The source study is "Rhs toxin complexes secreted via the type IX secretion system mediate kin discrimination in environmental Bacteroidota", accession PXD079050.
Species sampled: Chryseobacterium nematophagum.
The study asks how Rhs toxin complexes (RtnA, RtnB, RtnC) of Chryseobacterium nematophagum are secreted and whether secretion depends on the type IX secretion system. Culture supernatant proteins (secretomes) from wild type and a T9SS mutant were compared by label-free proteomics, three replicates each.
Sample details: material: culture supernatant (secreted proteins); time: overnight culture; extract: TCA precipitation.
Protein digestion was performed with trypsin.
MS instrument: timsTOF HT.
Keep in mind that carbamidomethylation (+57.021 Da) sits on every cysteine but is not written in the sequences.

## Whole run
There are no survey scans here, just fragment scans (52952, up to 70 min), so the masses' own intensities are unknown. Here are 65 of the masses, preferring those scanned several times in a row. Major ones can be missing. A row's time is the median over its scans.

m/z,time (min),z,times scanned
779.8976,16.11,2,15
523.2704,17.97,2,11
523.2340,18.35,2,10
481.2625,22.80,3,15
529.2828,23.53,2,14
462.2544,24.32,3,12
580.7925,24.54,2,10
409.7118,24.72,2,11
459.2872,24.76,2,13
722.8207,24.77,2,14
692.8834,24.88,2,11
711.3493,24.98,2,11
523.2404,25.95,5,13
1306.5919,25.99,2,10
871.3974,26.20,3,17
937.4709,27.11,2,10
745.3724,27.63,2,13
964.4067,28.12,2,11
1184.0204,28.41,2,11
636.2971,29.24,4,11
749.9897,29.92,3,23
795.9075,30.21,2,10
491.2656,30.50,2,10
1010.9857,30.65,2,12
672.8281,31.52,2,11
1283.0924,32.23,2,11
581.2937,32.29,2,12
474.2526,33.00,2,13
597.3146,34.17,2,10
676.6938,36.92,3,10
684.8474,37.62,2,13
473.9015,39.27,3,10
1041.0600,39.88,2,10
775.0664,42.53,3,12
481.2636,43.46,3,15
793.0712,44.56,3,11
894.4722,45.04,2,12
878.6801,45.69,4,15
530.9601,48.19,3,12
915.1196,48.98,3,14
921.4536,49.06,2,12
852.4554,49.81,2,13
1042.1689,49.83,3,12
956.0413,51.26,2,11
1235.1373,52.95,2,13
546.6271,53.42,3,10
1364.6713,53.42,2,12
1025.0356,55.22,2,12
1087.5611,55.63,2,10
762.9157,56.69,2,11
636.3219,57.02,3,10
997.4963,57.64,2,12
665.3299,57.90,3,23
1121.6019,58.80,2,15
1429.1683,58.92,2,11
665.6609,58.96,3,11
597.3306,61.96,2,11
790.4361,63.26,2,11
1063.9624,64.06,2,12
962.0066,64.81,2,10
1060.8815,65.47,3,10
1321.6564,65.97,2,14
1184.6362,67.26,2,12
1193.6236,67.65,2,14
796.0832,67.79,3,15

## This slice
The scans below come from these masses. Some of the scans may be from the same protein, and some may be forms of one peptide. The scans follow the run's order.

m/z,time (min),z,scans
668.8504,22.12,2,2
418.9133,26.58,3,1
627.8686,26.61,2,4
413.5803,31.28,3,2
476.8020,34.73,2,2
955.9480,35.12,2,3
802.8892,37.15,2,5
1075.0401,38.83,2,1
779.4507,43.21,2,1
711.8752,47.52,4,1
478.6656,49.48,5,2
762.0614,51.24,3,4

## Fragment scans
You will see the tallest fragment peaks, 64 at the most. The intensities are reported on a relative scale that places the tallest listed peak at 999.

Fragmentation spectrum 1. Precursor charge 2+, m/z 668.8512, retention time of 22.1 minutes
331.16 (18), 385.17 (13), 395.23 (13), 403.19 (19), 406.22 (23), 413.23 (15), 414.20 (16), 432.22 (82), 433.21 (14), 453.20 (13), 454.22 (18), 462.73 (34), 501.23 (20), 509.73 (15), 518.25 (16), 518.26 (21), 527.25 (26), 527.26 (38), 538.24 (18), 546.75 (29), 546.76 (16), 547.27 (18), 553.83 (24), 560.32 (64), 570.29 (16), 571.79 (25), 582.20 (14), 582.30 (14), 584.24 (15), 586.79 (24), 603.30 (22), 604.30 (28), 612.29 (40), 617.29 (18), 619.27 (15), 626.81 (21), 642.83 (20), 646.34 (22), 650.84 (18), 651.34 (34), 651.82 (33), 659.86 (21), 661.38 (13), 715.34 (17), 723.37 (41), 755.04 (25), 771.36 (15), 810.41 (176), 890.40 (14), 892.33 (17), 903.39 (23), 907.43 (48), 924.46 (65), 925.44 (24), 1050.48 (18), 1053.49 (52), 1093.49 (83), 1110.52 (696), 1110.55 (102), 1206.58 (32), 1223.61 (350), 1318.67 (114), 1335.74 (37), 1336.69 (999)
Likeliest peptide: LLGENSYKQER
Match probability: 0.99
Competing matches: none found
Source protein: Methylmalonyl-CoA epimerase (mce, A0A3M7LE78)
Ions assigned:
331.16 18 unassigned
385.17 13 unassigned
395.23 13 b4-H2O
403.19 19 unassigned
406.22 23 unassigned
413.23 15 unassigned
414.20 16 internal LGEN
432.22 82 y3
433.21 14 unassigned
453.20 13 unassigned
454.22 18 y7-NH3 2+
462.73 34 y7 2+
501.23 20 unassigned
509.73 15 unassigned
518.25 16 y8-H2O 2+
518.26 21 unassigned
527.25 26 y8 2+
527.26 38 unassigned
538.24 18 unassigned
546.75 29 unassigned
546.76 16 y9-H2O 2+
547.27 18 unassigned
553.83 24 unassigned
560.32 64 y4
570.29 16 unassigned
571.79 25 unassigned
582.20 14 unassigned
582.30 14 unassigned
584.24 15 unassigned
586.79 24 unassigned
603.30 22 y10-H2O 2+
604.30 28 unassigned
612.29 40 unassigned
617.29 18 unassigned
619.27 15 unassigned
626.81 21 unassigned
642.83 20 unassigned
646.34 22 unassigned
650.84 18 unassigned
651.34 34 unassigned
651.82 33 unassigned
659.86 21 unassigned
661.38 13 unassigned
715.34 17 unassigned
723.37 41 y5
755.04 25 unassigned
771.36 15 unassigned
810.41 176 y6
890.40 14 unassigned
892.33 17 unassigned
903.39 23 unassigned
907.43 48 y7-NH3
924.46 65 y7
925.44 24 unassigned
1050.48 18 unassigned
1053.49 52 y8
1093.49 83 y9-NH3
1110.52 696 y9
1110.55 102 unassigned
1206.58 32 y10-NH3
1223.61 350 y10
1318.67 114 unassigned
1335.74 37 unassigned
1336.69 999 precursor

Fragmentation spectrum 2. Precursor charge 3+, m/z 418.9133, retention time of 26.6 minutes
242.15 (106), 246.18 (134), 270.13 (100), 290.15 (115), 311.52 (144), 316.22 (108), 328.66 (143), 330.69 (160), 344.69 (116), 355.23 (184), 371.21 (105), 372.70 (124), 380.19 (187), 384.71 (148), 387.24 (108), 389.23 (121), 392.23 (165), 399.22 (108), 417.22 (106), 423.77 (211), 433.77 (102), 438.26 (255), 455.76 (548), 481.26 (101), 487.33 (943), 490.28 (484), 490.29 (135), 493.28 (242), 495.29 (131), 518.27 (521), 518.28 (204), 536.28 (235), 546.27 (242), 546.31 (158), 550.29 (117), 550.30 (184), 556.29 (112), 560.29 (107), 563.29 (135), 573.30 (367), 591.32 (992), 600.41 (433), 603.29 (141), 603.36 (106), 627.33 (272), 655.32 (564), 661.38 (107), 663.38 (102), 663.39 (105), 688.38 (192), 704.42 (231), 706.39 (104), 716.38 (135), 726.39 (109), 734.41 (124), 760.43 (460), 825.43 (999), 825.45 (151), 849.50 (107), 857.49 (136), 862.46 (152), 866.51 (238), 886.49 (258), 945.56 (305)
Likeliest peptide: M[Oxidation]KLEHIGIAVK
Match probability: 0.99
Competing matches: none found
Source protein: Methylmalonyl-CoA epimerase (mce, A0A3M7LE78)
Ions assigned:
242.15 106 internal GIA
246.18 134 y2
270.13 100 unassigned
290.15 115 unassigned
311.52 144 unassigned
316.22 108 unassigned
328.66 143 unassigned
330.69 160 unassigned
344.69 116 unassigned
355.23 184 unassigned
371.21 105 b3-H2O
372.70 124 unassigned
380.19 187 internal LEH
384.71 148 b6 2+
387.24 108 unassigned
389.23 121 b3
392.23 165 unassigned
399.22 108 unassigned
417.22 106 unassigned
423.77 211 unassigned
433.77 102 unassigned
438.26 255 unassigned
455.76 548 unassigned
481.26 101 unassigned
487.33 943 y5
490.28 484 unassigned
490.29 135 y9 2+
493.28 242 unassigned
495.29 131 unassigned
518.27 521 b4
518.28 204 unassigned
536.28 235 unassigned
546.27 242 unassigned
546.31 158 b10-NH3 2+
550.29 117 unassigned
550.30 184 unassigned
556.29 112 unassigned
560.29 107 unassigned
563.29 135 unassigned
573.30 367 unassigned
591.32 992 b5-CH4SO
600.41 433 y6
603.29 141 unassigned
603.36 106 unassigned
627.33 272 a5
655.32 564 b5
661.38 107 unassigned
663.38 102 unassigned
663.39 105 unassigned
688.38 192 unassigned
704.42 231 unassigned
706.39 104 unassigned
716.38 135 unassigned
726.39 109 unassigned
734.41 124 unassigned
760.43 460 unassigned
825.43 999 b7
825.45 151 unassigned
849.50 107 unassigned
857.49 136 unassigned
862.46 152 unassigned
866.51 238 y8
886.49 258 unassigned
945.56 305 b9-CH4SO

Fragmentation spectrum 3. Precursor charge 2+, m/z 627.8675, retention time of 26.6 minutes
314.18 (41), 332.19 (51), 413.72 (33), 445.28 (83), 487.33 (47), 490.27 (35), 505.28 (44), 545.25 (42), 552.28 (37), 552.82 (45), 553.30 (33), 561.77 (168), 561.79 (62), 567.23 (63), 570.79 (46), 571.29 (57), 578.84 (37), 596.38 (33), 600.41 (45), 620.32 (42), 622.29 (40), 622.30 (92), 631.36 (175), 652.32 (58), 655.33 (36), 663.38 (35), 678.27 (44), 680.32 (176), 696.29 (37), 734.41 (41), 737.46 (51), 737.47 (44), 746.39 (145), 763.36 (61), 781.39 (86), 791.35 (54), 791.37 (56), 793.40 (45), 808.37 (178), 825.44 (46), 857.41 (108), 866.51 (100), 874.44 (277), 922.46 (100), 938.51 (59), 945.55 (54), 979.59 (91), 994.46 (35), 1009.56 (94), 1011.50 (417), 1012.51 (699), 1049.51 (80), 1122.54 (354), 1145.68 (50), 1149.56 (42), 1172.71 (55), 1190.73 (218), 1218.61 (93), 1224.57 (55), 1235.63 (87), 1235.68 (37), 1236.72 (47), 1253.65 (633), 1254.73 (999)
Same neutral mass as scan 2, at another charge and at about the same time. Recurring here: that scan's b5, b7, y5, y6 and y8.
Likeliest peptide: M[Oxidation]KLEHIGIAVK
Match probability: 0.90
Competing matches: none found
Source protein: Methylmalonyl-CoA epimerase (mce, A0A3M7LE78)
Ions assigned:
314.18 41 unassigned
332.19 51 unassigned
413.72 33 unassigned
445.28 83 unassigned
487.33 47 y5
490.27 35 unassigned
505.28 44 b9 2+
545.25 42 unassigned
552.28 37 unassigned
552.82 45 unassigned
553.30 33 unassigned
561.77 168 unassigned
561.79 62 unassigned
567.23 63 unassigned
570.79 46 unassigned
571.29 57 unassigned
578.84 37 unassigned
596.38 33 unassigned
600.41 45 y6
620.32 42 unassigned
622.29 40 unassigned
622.30 92 unassigned
631.36 175 unassigned
652.32 58 unassigned
655.33 36 b5
663.38 35 unassigned
678.27 44 unassigned
680.32 176 unassigned
696.29 37 unassigned
734.41 41 unassigned
737.46 51 unassigned
737.47 44 y7
746.39 145 unassigned
763.36 61 unassigned
781.39 86 unassigned
791.35 54 unassigned
791.37 56 unassigned
793.40 45 unassigned
808.37 178 unassigned
825.44 46 b7
857.41 108 unassigned
866.51 100 y8
874.44 277 unassigned
922.46 100 unassigned
938.51 59 b8
945.55 54 unassigned
979.59 91 y9
994.46 35 unassigned
1009.56 94 b9
1011.50 417 unassigned
1012.51 699 unassigned
1049.51 80 unassigned
1122.54 354 unassigned
1145.68 50 unassigned
1149.56 42 unassigned
1172.71 55 unassigned
1190.73 218 unassigned
1218.61 93 unassigned
1224.57 55 unassigned
1235.63 87 unassigned
1235.68 37 unassigned
1236.72 47 unassigned
1253.65 633 unassigned
1254.73 999 precursor

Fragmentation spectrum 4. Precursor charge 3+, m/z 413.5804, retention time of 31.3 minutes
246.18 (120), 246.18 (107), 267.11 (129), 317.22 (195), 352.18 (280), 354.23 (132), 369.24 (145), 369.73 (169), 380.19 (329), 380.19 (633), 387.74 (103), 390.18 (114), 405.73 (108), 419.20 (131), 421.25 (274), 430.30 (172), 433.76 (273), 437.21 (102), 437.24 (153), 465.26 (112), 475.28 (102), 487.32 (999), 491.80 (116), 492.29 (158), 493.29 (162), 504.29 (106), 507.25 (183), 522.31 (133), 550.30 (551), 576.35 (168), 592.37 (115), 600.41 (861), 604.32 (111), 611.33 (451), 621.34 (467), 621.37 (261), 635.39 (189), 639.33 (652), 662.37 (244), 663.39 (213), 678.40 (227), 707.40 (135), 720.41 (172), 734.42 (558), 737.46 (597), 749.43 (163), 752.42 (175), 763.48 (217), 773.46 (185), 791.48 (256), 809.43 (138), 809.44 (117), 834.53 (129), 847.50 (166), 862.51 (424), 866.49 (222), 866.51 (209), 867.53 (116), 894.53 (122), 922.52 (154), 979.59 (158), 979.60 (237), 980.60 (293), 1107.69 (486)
Relative to scan 2, this peptide measures about 16.00 Da lighter. Shared peaks include scan 2's y2, y5, y6 and y8. Moved by the same mass: that scan's b5 to 639.33, b7 to 809.44.
Likeliest peptide: MKLEHIGIAVK
Match probability: 0.99
Competing matches: none found
Source protein: Methylmalonyl-CoA epimerase (mce, A0A3M7LE78)
Ions assigned:
246.18 120 unassigned
246.18 107 y2
267.11 129 unassigned
317.22 195 y3
352.18 280 unassigned
354.23 132 unassigned
369.24 145 y7 2+
369.73 169 unassigned
380.19 329 unassigned
380.19 633 internal LEH
387.74 103 unassigned
390.18 114 unassigned
405.73 108 unassigned
419.20 131 unassigned
421.25 274 internal HIGI
430.30 172 y4
433.76 273 y8 2+
437.21 102 unassigned
437.24 153 unassigned
465.26 112 unassigned
475.28 102 unassigned
487.32 999 y5
491.80 116 unassigned
492.29 158 unassigned
493.29 162 unassigned
504.29 106 unassigned
507.25 183 unassigned
522.31 133 unassigned
550.30 551 unassigned
576.35 168 unassigned
592.37 115 unassigned
600.41 861 y6
604.32 111 unassigned
611.33 451 a5
621.34 467 unassigned
621.37 261 unassigned
635.39 189 unassigned
639.33 652 b5
662.37 244 unassigned
663.39 213 unassigned
678.40 227 unassigned
707.40 135 unassigned
720.41 172 unassigned
734.42 558 unassigned
737.46 597 y7
749.43 163 unassigned
752.42 175 b6
763.48 217 unassigned
773.46 185 unassigned
791.48 256 unassigned
809.43 138 unassigned
809.44 117 b7
834.53 129 unassigned
847.50 166 unassigned
862.51 424 unassigned
866.49 222 unassigned
866.51 209 y8
867.53 116 unassigned
894.53 122 a8
922.52 154 b8
979.59 158 y9
979.60 237 unassigned
980.60 293 unassigned
1107.69 486 y10

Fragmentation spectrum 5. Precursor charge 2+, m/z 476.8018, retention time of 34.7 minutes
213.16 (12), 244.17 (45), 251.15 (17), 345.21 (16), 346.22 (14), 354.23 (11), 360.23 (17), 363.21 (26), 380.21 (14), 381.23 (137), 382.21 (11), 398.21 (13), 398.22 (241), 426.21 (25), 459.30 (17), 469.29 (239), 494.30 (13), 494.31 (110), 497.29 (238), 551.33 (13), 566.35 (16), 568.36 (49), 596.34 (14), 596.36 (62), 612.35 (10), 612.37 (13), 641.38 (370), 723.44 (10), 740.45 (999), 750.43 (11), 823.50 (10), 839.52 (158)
Likeliest peptide: LVVFLHPK
Match probability: 0.99
Competing matches: none found
Source protein: Methylmalonyl-CoA epimerase (mce, A0A3M7LE78)
Ions assigned:
213.16 12 b2
244.17 45 y2
251.15 17 unassigned
345.21 16 unassigned
346.22 14 b6-H2O 2+
354.23 11 unassigned
360.23 17 internal VFL
363.21 26 y3-H2O
380.21 14 unassigned
381.23 137 y3
382.21 11 unassigned
398.21 13 unassigned
398.22 241 internal FLH
426.21 25 unassigned
459.30 17 b4
469.29 239 unassigned
494.30 13 unassigned
494.31 110 y4
497.29 238 internal VFLH
551.33 13 unassigned
566.35 16 unassigned
568.36 49 unassigned
596.34 14 unassigned
596.36 62 unassigned
612.35 10 unassigned
612.37 13 unassigned
641.38 370 y5
723.44 10 unassigned
740.45 999 y6
750.43 11 unassigned
823.50 10 unassigned
839.52 158 y7

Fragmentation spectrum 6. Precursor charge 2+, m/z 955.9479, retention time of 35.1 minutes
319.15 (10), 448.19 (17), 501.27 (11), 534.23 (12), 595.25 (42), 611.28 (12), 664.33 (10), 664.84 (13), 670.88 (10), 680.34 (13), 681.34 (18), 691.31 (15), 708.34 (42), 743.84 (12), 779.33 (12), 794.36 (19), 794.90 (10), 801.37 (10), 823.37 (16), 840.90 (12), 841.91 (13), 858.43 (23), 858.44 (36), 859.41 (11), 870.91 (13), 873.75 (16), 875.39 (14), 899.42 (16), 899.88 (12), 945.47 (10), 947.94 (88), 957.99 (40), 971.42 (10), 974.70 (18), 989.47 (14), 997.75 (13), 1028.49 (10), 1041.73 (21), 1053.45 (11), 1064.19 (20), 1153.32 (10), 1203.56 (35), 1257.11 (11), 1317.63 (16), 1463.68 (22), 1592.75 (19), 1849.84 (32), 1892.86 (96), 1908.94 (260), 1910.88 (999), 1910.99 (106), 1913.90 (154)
Likeliest peptide: NGFEFISEEPKEGADNK
Match probability: 0.90
Competing matches: none found
Source protein: Methylmalonyl-CoA epimerase (mce, A0A3M7LE78)
Ions assigned:
319.15 10 unassigned
448.19 17 b4
501.27 11 unassigned
534.23 12 unassigned
595.25 42 b5
611.28 12 unassigned
664.33 10 unassigned
664.84 13 unassigned
670.88 10 unassigned
680.34 13 a6
681.34 18 unassigned
691.31 15 b6-NH3
708.34 42 b6
743.84 12 unassigned
779.33 12 unassigned
794.36 19 unassigned
794.90 10 unassigned
801.37 10 unassigned
823.37 16 unassigned
840.90 12 unassigned
841.91 13 unassigned
858.43 23 y8
858.44 36 unassigned
859.41 11 unassigned
870.91 13 unassigned
873.75 16 unassigned
875.39 14 unassigned
899.42 16 unassigned
899.88 12 unassigned
945.47 10 unassigned
947.94 88 unassigned
957.99 40 unassigned
971.42 10 unassigned
974.70 18 unassigned
989.47 14 unassigned
997.75 13 unassigned
1028.49 10 unassigned
1041.73 21 unassigned
1053.45 11 b9
1064.19 20 unassigned
1153.32 10 unassigned
1203.56 35 y11
1257.11 11 unassigned
1317.63 16 unassigned
1463.68 22 y13
1592.75 19 y14
1849.84 32 unassigned
1892.86 96 unassigned
1908.94 260 unassigned
1910.88 999 precursor
1910.99 106 unassigned
1913.90 154 unassigned

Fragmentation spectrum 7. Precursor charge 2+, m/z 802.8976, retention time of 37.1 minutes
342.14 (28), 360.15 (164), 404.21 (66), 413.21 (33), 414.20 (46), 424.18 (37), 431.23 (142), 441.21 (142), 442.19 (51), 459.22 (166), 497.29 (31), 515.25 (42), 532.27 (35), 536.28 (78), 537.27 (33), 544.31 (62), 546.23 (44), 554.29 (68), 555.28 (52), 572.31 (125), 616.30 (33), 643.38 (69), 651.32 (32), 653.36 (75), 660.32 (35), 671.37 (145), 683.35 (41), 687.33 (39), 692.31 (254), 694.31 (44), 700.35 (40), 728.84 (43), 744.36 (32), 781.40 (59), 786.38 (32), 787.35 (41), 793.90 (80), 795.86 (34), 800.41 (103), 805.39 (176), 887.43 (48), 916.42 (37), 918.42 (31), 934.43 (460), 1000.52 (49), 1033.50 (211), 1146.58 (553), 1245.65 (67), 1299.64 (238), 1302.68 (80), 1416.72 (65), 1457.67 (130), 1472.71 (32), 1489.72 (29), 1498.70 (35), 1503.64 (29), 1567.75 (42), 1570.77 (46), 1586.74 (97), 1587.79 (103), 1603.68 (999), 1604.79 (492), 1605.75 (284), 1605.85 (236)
Likeliest peptide: STNGVLVELCQEKQ
Match probability: 0.99
Competing matches: none found
Source protein: Methylmalonyl-CoA epimerase (mce, A0A3M7LE78)
Ions assigned:
342.14 28 b4-H2O
360.15 164 b4
404.21 66 y3
413.21 33 unassigned
414.20 46 unassigned
424.18 37 unassigned
431.23 142 a5
441.21 142 b5-H2O
442.19 51 b5-NH3
459.22 166 b5
497.29 31 unassigned
515.25 42 unassigned
532.27 35 y4
536.28 78 unassigned
537.27 33 unassigned
544.31 62 a6
546.23 44 internal CQEK
554.29 68 b6-H2O
555.28 52 b6-NH3
572.31 125 b6
616.30 33 unassigned
643.38 69 a7
651.32 32 unassigned
653.36 75 unassigned
660.32 35 unassigned
671.37 145 b7
683.35 41 unassigned
687.33 39 unassigned
692.31 254 y5
694.31 44 unassigned
700.35 40 y12-NH3 2+
728.84 43 unassigned
744.36 32 unassigned
781.40 59 unassigned
786.38 32 unassigned
787.35 41 unassigned
793.90 80 precursor-H2O 2+
795.86 34 unassigned
800.41 103 b8
805.39 176 y6
887.43 48 unassigned
916.42 37 y7-H2O
918.42 31 unassigned
934.43 460 y7
1000.52 49 unassigned
1033.50 211 y8
1146.58 553 y9
1245.65 67 y10
1299.64 238 unassigned
1302.68 80 y11
1416.72 65 y12
1457.67 130 unassigned
1472.71 32 unassigned
1489.72 29 unassigned
1498.70 35 unassigned
1503.64 29 unassigned
1567.75 42 unassigned
1570.77 46 unassigned
1586.74 97 unassigned
1587.79 103 unassigned
1603.68 999 unassigned
1604.79 492 precursor
1605.75 284 unassigned
1605.85 236 unassigned

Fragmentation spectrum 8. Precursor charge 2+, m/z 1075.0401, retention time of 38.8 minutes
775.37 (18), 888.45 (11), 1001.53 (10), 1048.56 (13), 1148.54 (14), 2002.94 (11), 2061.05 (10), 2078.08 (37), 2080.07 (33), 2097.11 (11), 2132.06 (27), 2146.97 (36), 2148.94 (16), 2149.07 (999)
Likeliest peptide: MGESKLELLEASNSESPISK
Match probability: 0.60
Competing matches: none found
Source protein: Methylmalonyl-CoA epimerase (mce, A0A3M7LE78), if the peptide is right
Ions assigned:
775.37 18 b7
888.45 11 b8
1001.53 10 b9
1048.56 13 unassigned
1148.54 14 y11
2002.94 11 b19
2061.05 10 unassigned
2078.08 37 unassigned
2080.07 33 unassigned
2097.11 11 unassigned
2132.06 27 unassigned
2146.97 36 unassigned
2148.94 16 unassigned
2149.07 999 unassigned

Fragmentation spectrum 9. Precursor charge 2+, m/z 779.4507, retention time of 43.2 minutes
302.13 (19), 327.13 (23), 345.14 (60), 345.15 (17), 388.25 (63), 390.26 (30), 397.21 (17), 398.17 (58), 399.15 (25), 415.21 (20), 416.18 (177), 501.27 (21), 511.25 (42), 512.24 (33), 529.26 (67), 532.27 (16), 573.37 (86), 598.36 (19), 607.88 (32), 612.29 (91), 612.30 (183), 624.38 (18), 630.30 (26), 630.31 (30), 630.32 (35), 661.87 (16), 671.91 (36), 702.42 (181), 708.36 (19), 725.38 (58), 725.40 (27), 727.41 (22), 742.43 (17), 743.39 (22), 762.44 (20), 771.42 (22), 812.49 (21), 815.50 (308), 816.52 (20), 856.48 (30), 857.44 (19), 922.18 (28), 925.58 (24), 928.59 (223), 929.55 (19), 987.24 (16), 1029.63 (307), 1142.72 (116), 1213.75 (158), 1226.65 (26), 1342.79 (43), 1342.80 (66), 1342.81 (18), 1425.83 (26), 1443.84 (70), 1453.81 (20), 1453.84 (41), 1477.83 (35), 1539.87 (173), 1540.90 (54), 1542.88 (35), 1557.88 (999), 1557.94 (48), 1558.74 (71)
Likeliest peptide: ETNAIIEKAISQIK
Match probability: 0.70
Competing matches: none found
Ions assigned:
302.13 19 unassigned
327.13 23 b3-H2O
345.14 60 b3
345.15 17 unassigned
388.25 63 y3
390.26 30 unassigned
397.21 17 unassigned
398.17 58 b4-H2O
399.15 25 unassigned
415.21 20 unassigned
416.18 177 b4
501.27 21 a5
511.25 42 b5-H2O
512.24 33 b5-NH3
529.26 67 b5
532.27 16 unassigned
573.37 86 unassigned
598.36 19 unassigned
607.88 32 unassigned
612.29 91 unassigned
612.30 183 unassigned
624.38 18 unassigned
630.30 26 unassigned
630.31 30 unassigned
630.32 35 unassigned
661.87 16 unassigned
671.91 36 unassigned
702.42 181 unassigned
708.36 19 unassigned
725.38 58 unassigned
725.40 27 unassigned
727.41 22 unassigned
742.43 17 unassigned
743.39 22 unassigned
762.44 20 unassigned
771.42 22 unassigned
812.49 21 unassigned
815.50 308 unassigned
816.52 20 unassigned
856.48 30 unassigned
857.44 19 unassigned
922.18 28 unassigned
925.58 24 unassigned
928.59 223 unassigned
929.55 19 unassigned
987.24 16 unassigned
1029.63 307 y9
1142.72 116 y10
1213.75 158 y11
1226.65 26 unassigned
1342.79 43 unassigned
1342.80 66 unassigned
1342.81 18 unassigned
1425.83 26 unassigned
1443.84 70 unassigned
1453.81 20 unassigned
1453.84 41 unassigned
1477.83 35 unassigned
1539.87 173 unassigned
1540.90 54 unassigned
1542.88 35 unassigned
1557.88 999 precursor
1557.94 48 unassigned
1558.74 71 unassigned

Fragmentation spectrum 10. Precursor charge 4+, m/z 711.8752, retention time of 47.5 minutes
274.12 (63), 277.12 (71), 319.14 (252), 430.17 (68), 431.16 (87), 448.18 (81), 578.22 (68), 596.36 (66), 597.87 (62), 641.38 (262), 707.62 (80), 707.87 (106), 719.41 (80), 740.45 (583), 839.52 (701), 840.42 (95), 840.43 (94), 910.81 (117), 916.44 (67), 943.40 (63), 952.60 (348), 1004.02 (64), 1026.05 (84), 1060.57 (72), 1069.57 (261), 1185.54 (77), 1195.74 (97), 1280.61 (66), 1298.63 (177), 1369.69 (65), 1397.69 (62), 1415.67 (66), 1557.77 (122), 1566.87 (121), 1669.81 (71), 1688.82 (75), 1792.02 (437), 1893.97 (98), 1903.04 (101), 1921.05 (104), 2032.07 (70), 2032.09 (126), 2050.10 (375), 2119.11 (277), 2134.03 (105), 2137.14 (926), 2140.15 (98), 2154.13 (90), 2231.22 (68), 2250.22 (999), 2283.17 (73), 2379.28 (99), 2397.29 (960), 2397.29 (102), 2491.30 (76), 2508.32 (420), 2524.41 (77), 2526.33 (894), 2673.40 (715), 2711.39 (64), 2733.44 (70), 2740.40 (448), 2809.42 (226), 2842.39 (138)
Against scan 6, the neutral mass is about 933.59 Da heavier. Shared peaks include scan 6's b4. Shifted by that mass: scan 6's y8 to 1792.02 (y16 here), y11 to 2137.14 (y19 here), y13 to 2397.29 (y21 here), y14 to 2526.33 (y22 here).
Likeliest peptide: NGFEFISEEPKEGADNKLVVFLHPK
Match probability: 0.99
Competing matches: none found
Source protein: Methylmalonyl-CoA epimerase (mce, A0A3M7LE78)
Ions assigned:
274.12 63 unassigned
277.12 71 internal FE
319.14 252 b3
430.17 68 b4-H2O
431.16 87 b4-NH3
448.18 81 b4
578.22 68 b5-NH3
596.36 66 unassigned
597.87 62 y10 2+
641.38 262 y5
707.62 80 precursor-NH3 4+
707.87 106 precursor-NH3 4+ M+1
719.41 80 y13 2+
740.45 583 y6
839.52 701 y7
840.42 95 unassigned
840.43 94 unassigned
910.81 117 y24 3+
916.44 67 unassigned
943.40 63 unassigned
952.60 348 y8
1004.02 64 unassigned
1026.05 84 unassigned
1060.57 72 unassigned
1069.57 261 unassigned
1185.54 77 unassigned
1195.74 97 unassigned
1280.61 66 unassigned
1298.63 177 unassigned
1369.69 65 unassigned
1397.69 62 unassigned
1415.67 66 unassigned
1557.77 122 unassigned
1566.87 121 y14
1669.81 71 unassigned
1688.82 75 unassigned
1792.02 437 y16
1893.97 98 unassigned
1903.04 101 y17-H2O
1921.05 104 y17
2032.07 70 unassigned
2032.09 126 y18-H2O
2050.10 375 y18
2119.11 277 y19-H2O
2134.03 105 unassigned
2137.14 926 y19
2140.15 98 unassigned
2154.13 90 unassigned
2231.22 68 unassigned
2250.22 999 y20
2283.17 73 unassigned
2379.28 99 y21-H2O
2397.29 960 y21
2397.29 102 unassigned
2491.30 76 unassigned
2508.32 420 y22-H2O
2524.41 77 unassigned
2526.33 894 y22
2673.40 715 y23
2711.39 64 unassigned
2733.44 70 unassigned
2740.40 448 unassigned
2809.42 226 unassigned
2842.39 138 unassigned

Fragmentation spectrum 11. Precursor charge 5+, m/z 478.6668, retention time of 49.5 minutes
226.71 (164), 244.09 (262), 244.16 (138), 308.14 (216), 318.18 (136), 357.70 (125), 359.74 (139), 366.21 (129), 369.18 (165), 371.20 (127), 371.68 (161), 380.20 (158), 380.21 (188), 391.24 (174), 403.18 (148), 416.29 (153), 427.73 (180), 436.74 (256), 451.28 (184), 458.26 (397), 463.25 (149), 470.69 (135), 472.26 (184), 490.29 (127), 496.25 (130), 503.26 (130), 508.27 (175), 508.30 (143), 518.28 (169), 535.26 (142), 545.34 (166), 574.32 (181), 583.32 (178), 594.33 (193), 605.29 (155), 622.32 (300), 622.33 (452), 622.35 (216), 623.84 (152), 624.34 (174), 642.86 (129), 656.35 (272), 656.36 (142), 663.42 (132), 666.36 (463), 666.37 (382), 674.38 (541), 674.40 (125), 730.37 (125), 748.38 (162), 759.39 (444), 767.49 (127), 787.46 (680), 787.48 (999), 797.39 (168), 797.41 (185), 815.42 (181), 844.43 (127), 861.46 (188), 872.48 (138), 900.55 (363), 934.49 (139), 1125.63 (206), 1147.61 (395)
Likeliest peptide: KGEGIHHLAFGVENILEEIKR
Match probability: 0.99
Competing matches: none found
Source protein: Methylmalonyl-CoA epimerase (mce, A0A3M7LE78)
Ions assigned:
226.71 164 unassigned
244.09 262 internal GEG
244.16 138 unassigned
308.14 216 unassigned
318.18 136 unassigned
357.70 125 unassigned
359.74 139 unassigned
366.21 129 unassigned
369.18 165 unassigned
371.20 127 unassigned
371.68 161 unassigned
380.20 158 b7 2+
380.21 188 unassigned
391.24 174 unassigned
403.18 148 unassigned
416.29 153 y3
427.73 180 b8-H2O 2+
436.74 256 b8 2+
451.28 184 unassigned
458.26 397 unassigned
463.25 149 b9-H2O 2+
470.69 135 unassigned
472.26 184 b9 2+
490.29 127 unassigned
496.25 130 unassigned
503.26 130 unassigned
508.27 175 unassigned
508.30 143 unassigned
518.28 169 unassigned
535.26 142 unassigned
545.34 166 y4
574.32 181 unassigned
583.32 178 unassigned
594.33 193 unassigned
605.29 155 unassigned
622.32 300 unassigned
622.33 452 b6
622.35 216 unassigned
623.84 152 b12 2+
624.34 174 unassigned
642.86 129 unassigned
656.35 272 unassigned
656.36 142 y5-H2O
663.42 132 unassigned
666.36 463 unassigned
666.37 382 unassigned
674.38 541 y5
674.40 125 unassigned
730.37 125 unassigned
748.38 162 unassigned
759.39 444 b7
767.49 127 unassigned
787.46 680 y6
787.48 999 unassigned
797.39 168 unassigned
797.41 185 unassigned
815.42 181 unassigned
844.43 127 unassigned
861.46 188 unassigned
872.48 138 b8
900.55 363 y7
934.49 139 unassigned
1125.63 206 y9-H2O
1147.61 395 b11

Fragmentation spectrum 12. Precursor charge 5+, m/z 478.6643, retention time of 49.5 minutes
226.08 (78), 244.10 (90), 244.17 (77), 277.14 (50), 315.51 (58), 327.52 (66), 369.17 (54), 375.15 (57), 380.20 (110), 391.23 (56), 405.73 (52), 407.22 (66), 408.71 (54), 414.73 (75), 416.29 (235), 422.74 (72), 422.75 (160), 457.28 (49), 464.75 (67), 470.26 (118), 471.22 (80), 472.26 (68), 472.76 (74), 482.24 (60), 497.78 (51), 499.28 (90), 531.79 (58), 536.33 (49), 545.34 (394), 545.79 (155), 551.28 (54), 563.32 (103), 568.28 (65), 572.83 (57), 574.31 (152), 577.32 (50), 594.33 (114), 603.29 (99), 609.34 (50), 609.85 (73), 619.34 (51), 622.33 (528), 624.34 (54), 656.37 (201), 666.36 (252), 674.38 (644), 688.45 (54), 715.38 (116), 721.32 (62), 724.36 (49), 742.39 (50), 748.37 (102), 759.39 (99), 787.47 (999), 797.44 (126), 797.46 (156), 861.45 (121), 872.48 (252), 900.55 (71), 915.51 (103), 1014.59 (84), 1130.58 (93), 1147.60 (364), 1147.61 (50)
The same precursor as scan 11 and at about the same time. The peaks in common include that scan's b8, b9 2+, b11, y3, y4, y5, y6 and y7.
Likeliest peptide: KGEGIHHLAFGVENILEEIKR
Match probability: 0.99
Competing matches: none found
Source protein: Methylmalonyl-CoA epimerase (mce, A0A3M7LE78)
Ions assigned:
226.08 78 unassigned
244.10 90 unassigned
244.17 77 unassigned
277.14 50 unassigned
315.51 58 unassigned
327.52 66 unassigned
369.17 54 unassigned
375.15 57 unassigned
380.20 110 b7 2+
391.23 56 unassigned
405.73 52 unassigned
407.22 66 unassigned
408.71 54 unassigned
414.73 75 unassigned
416.29 235 y3
422.74 72 unassigned
422.75 160 unassigned
457.28 49 unassigned
464.75 67 unassigned
470.26 118 internal ENIL
471.22 80 unassigned
472.26 68 b9 2+
472.76 74 b9 2+ M+1
482.24 60 unassigned
497.78 51 unassigned
499.28 90 y8-NH3 2+
531.79 58 unassigned
536.33 49 unassigned
545.34 394 y4
545.79 155 b10 2+
551.28 54 unassigned
563.32 103 y9-H2O 2+
568.28 65 unassigned
572.83 57 unassigned
574.31 152 b11 2+
577.32 50 unassigned
594.33 114 unassigned
603.29 99 unassigned
609.34 50 unassigned
609.85 73 unassigned
619.34 51 unassigned
622.33 528 b6
624.34 54 unassigned
656.37 201 y5-H2O
666.36 252 unassigned
674.38 644 y5
688.45 54 unassigned
715.38 116 y12-NH3 2+
721.32 62 unassigned
724.36 49 unassigned
742.39 50 unassigned
748.37 102 unassigned
759.39 99 b7
787.47 999 y6
797.44 126 unassigned
797.46 156 unassigned
861.45 121 unassigned
872.48 252 b8
900.55 71 y7
915.51 103 unassigned
1014.59 84 y8
1130.58 93 b11-NH3
1147.60 364 b11
1147.61 50 unassigned

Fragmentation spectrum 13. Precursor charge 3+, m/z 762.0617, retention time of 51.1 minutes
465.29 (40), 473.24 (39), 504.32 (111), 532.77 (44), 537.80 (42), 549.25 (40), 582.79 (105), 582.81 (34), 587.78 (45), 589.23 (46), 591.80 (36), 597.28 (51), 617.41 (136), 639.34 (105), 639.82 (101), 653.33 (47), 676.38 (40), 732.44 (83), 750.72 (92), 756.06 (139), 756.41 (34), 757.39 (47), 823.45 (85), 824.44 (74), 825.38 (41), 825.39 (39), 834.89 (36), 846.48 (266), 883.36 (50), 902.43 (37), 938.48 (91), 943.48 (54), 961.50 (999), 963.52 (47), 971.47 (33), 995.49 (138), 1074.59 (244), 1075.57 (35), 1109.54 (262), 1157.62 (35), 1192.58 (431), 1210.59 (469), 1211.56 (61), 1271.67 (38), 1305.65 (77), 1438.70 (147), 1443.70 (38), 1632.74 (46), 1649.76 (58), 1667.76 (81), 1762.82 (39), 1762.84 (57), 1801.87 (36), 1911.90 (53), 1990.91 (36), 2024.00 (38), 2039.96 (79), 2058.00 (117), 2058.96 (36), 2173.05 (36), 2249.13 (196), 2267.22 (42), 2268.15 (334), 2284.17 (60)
Likeliest peptide: not identified

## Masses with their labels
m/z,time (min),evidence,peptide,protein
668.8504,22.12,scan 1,LLGENSYKQER,mce
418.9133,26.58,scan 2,M[Oxidation]KLEHIGIAVK,mce
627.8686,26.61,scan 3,M[Oxidation]KLEHIGIAVK,mce
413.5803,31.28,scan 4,MKLEHIGIAVK,mce
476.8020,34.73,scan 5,LVVFLHPK,mce
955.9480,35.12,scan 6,NGFEFISEEPKEGADNK,mce
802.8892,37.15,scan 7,STNGVLVELCQEKQ,mce
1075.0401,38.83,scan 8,MGESKLELLEASNSESPISK (uncertain),"mce, if the peptide is right"
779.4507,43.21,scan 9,ETNAIIEKAISQIK (uncertain),-
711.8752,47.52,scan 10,NGFEFISEEPKEGADNKLVVFLHPK,mce
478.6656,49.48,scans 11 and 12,KGEGIHHLAFGVENILEEIKR,mce
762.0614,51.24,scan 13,unassigned,-

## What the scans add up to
- Scans 1, 2, 3, 4, 5, 6, 7, 10, 11 and 12: 7 peptides of Methylmalonyl-CoA epimerase (mce, A0A3M7LE78). These scans cover residues 1-11, 23-33, 70-90 and 94-132 of its 132 residues. Scan 8 may belong here too.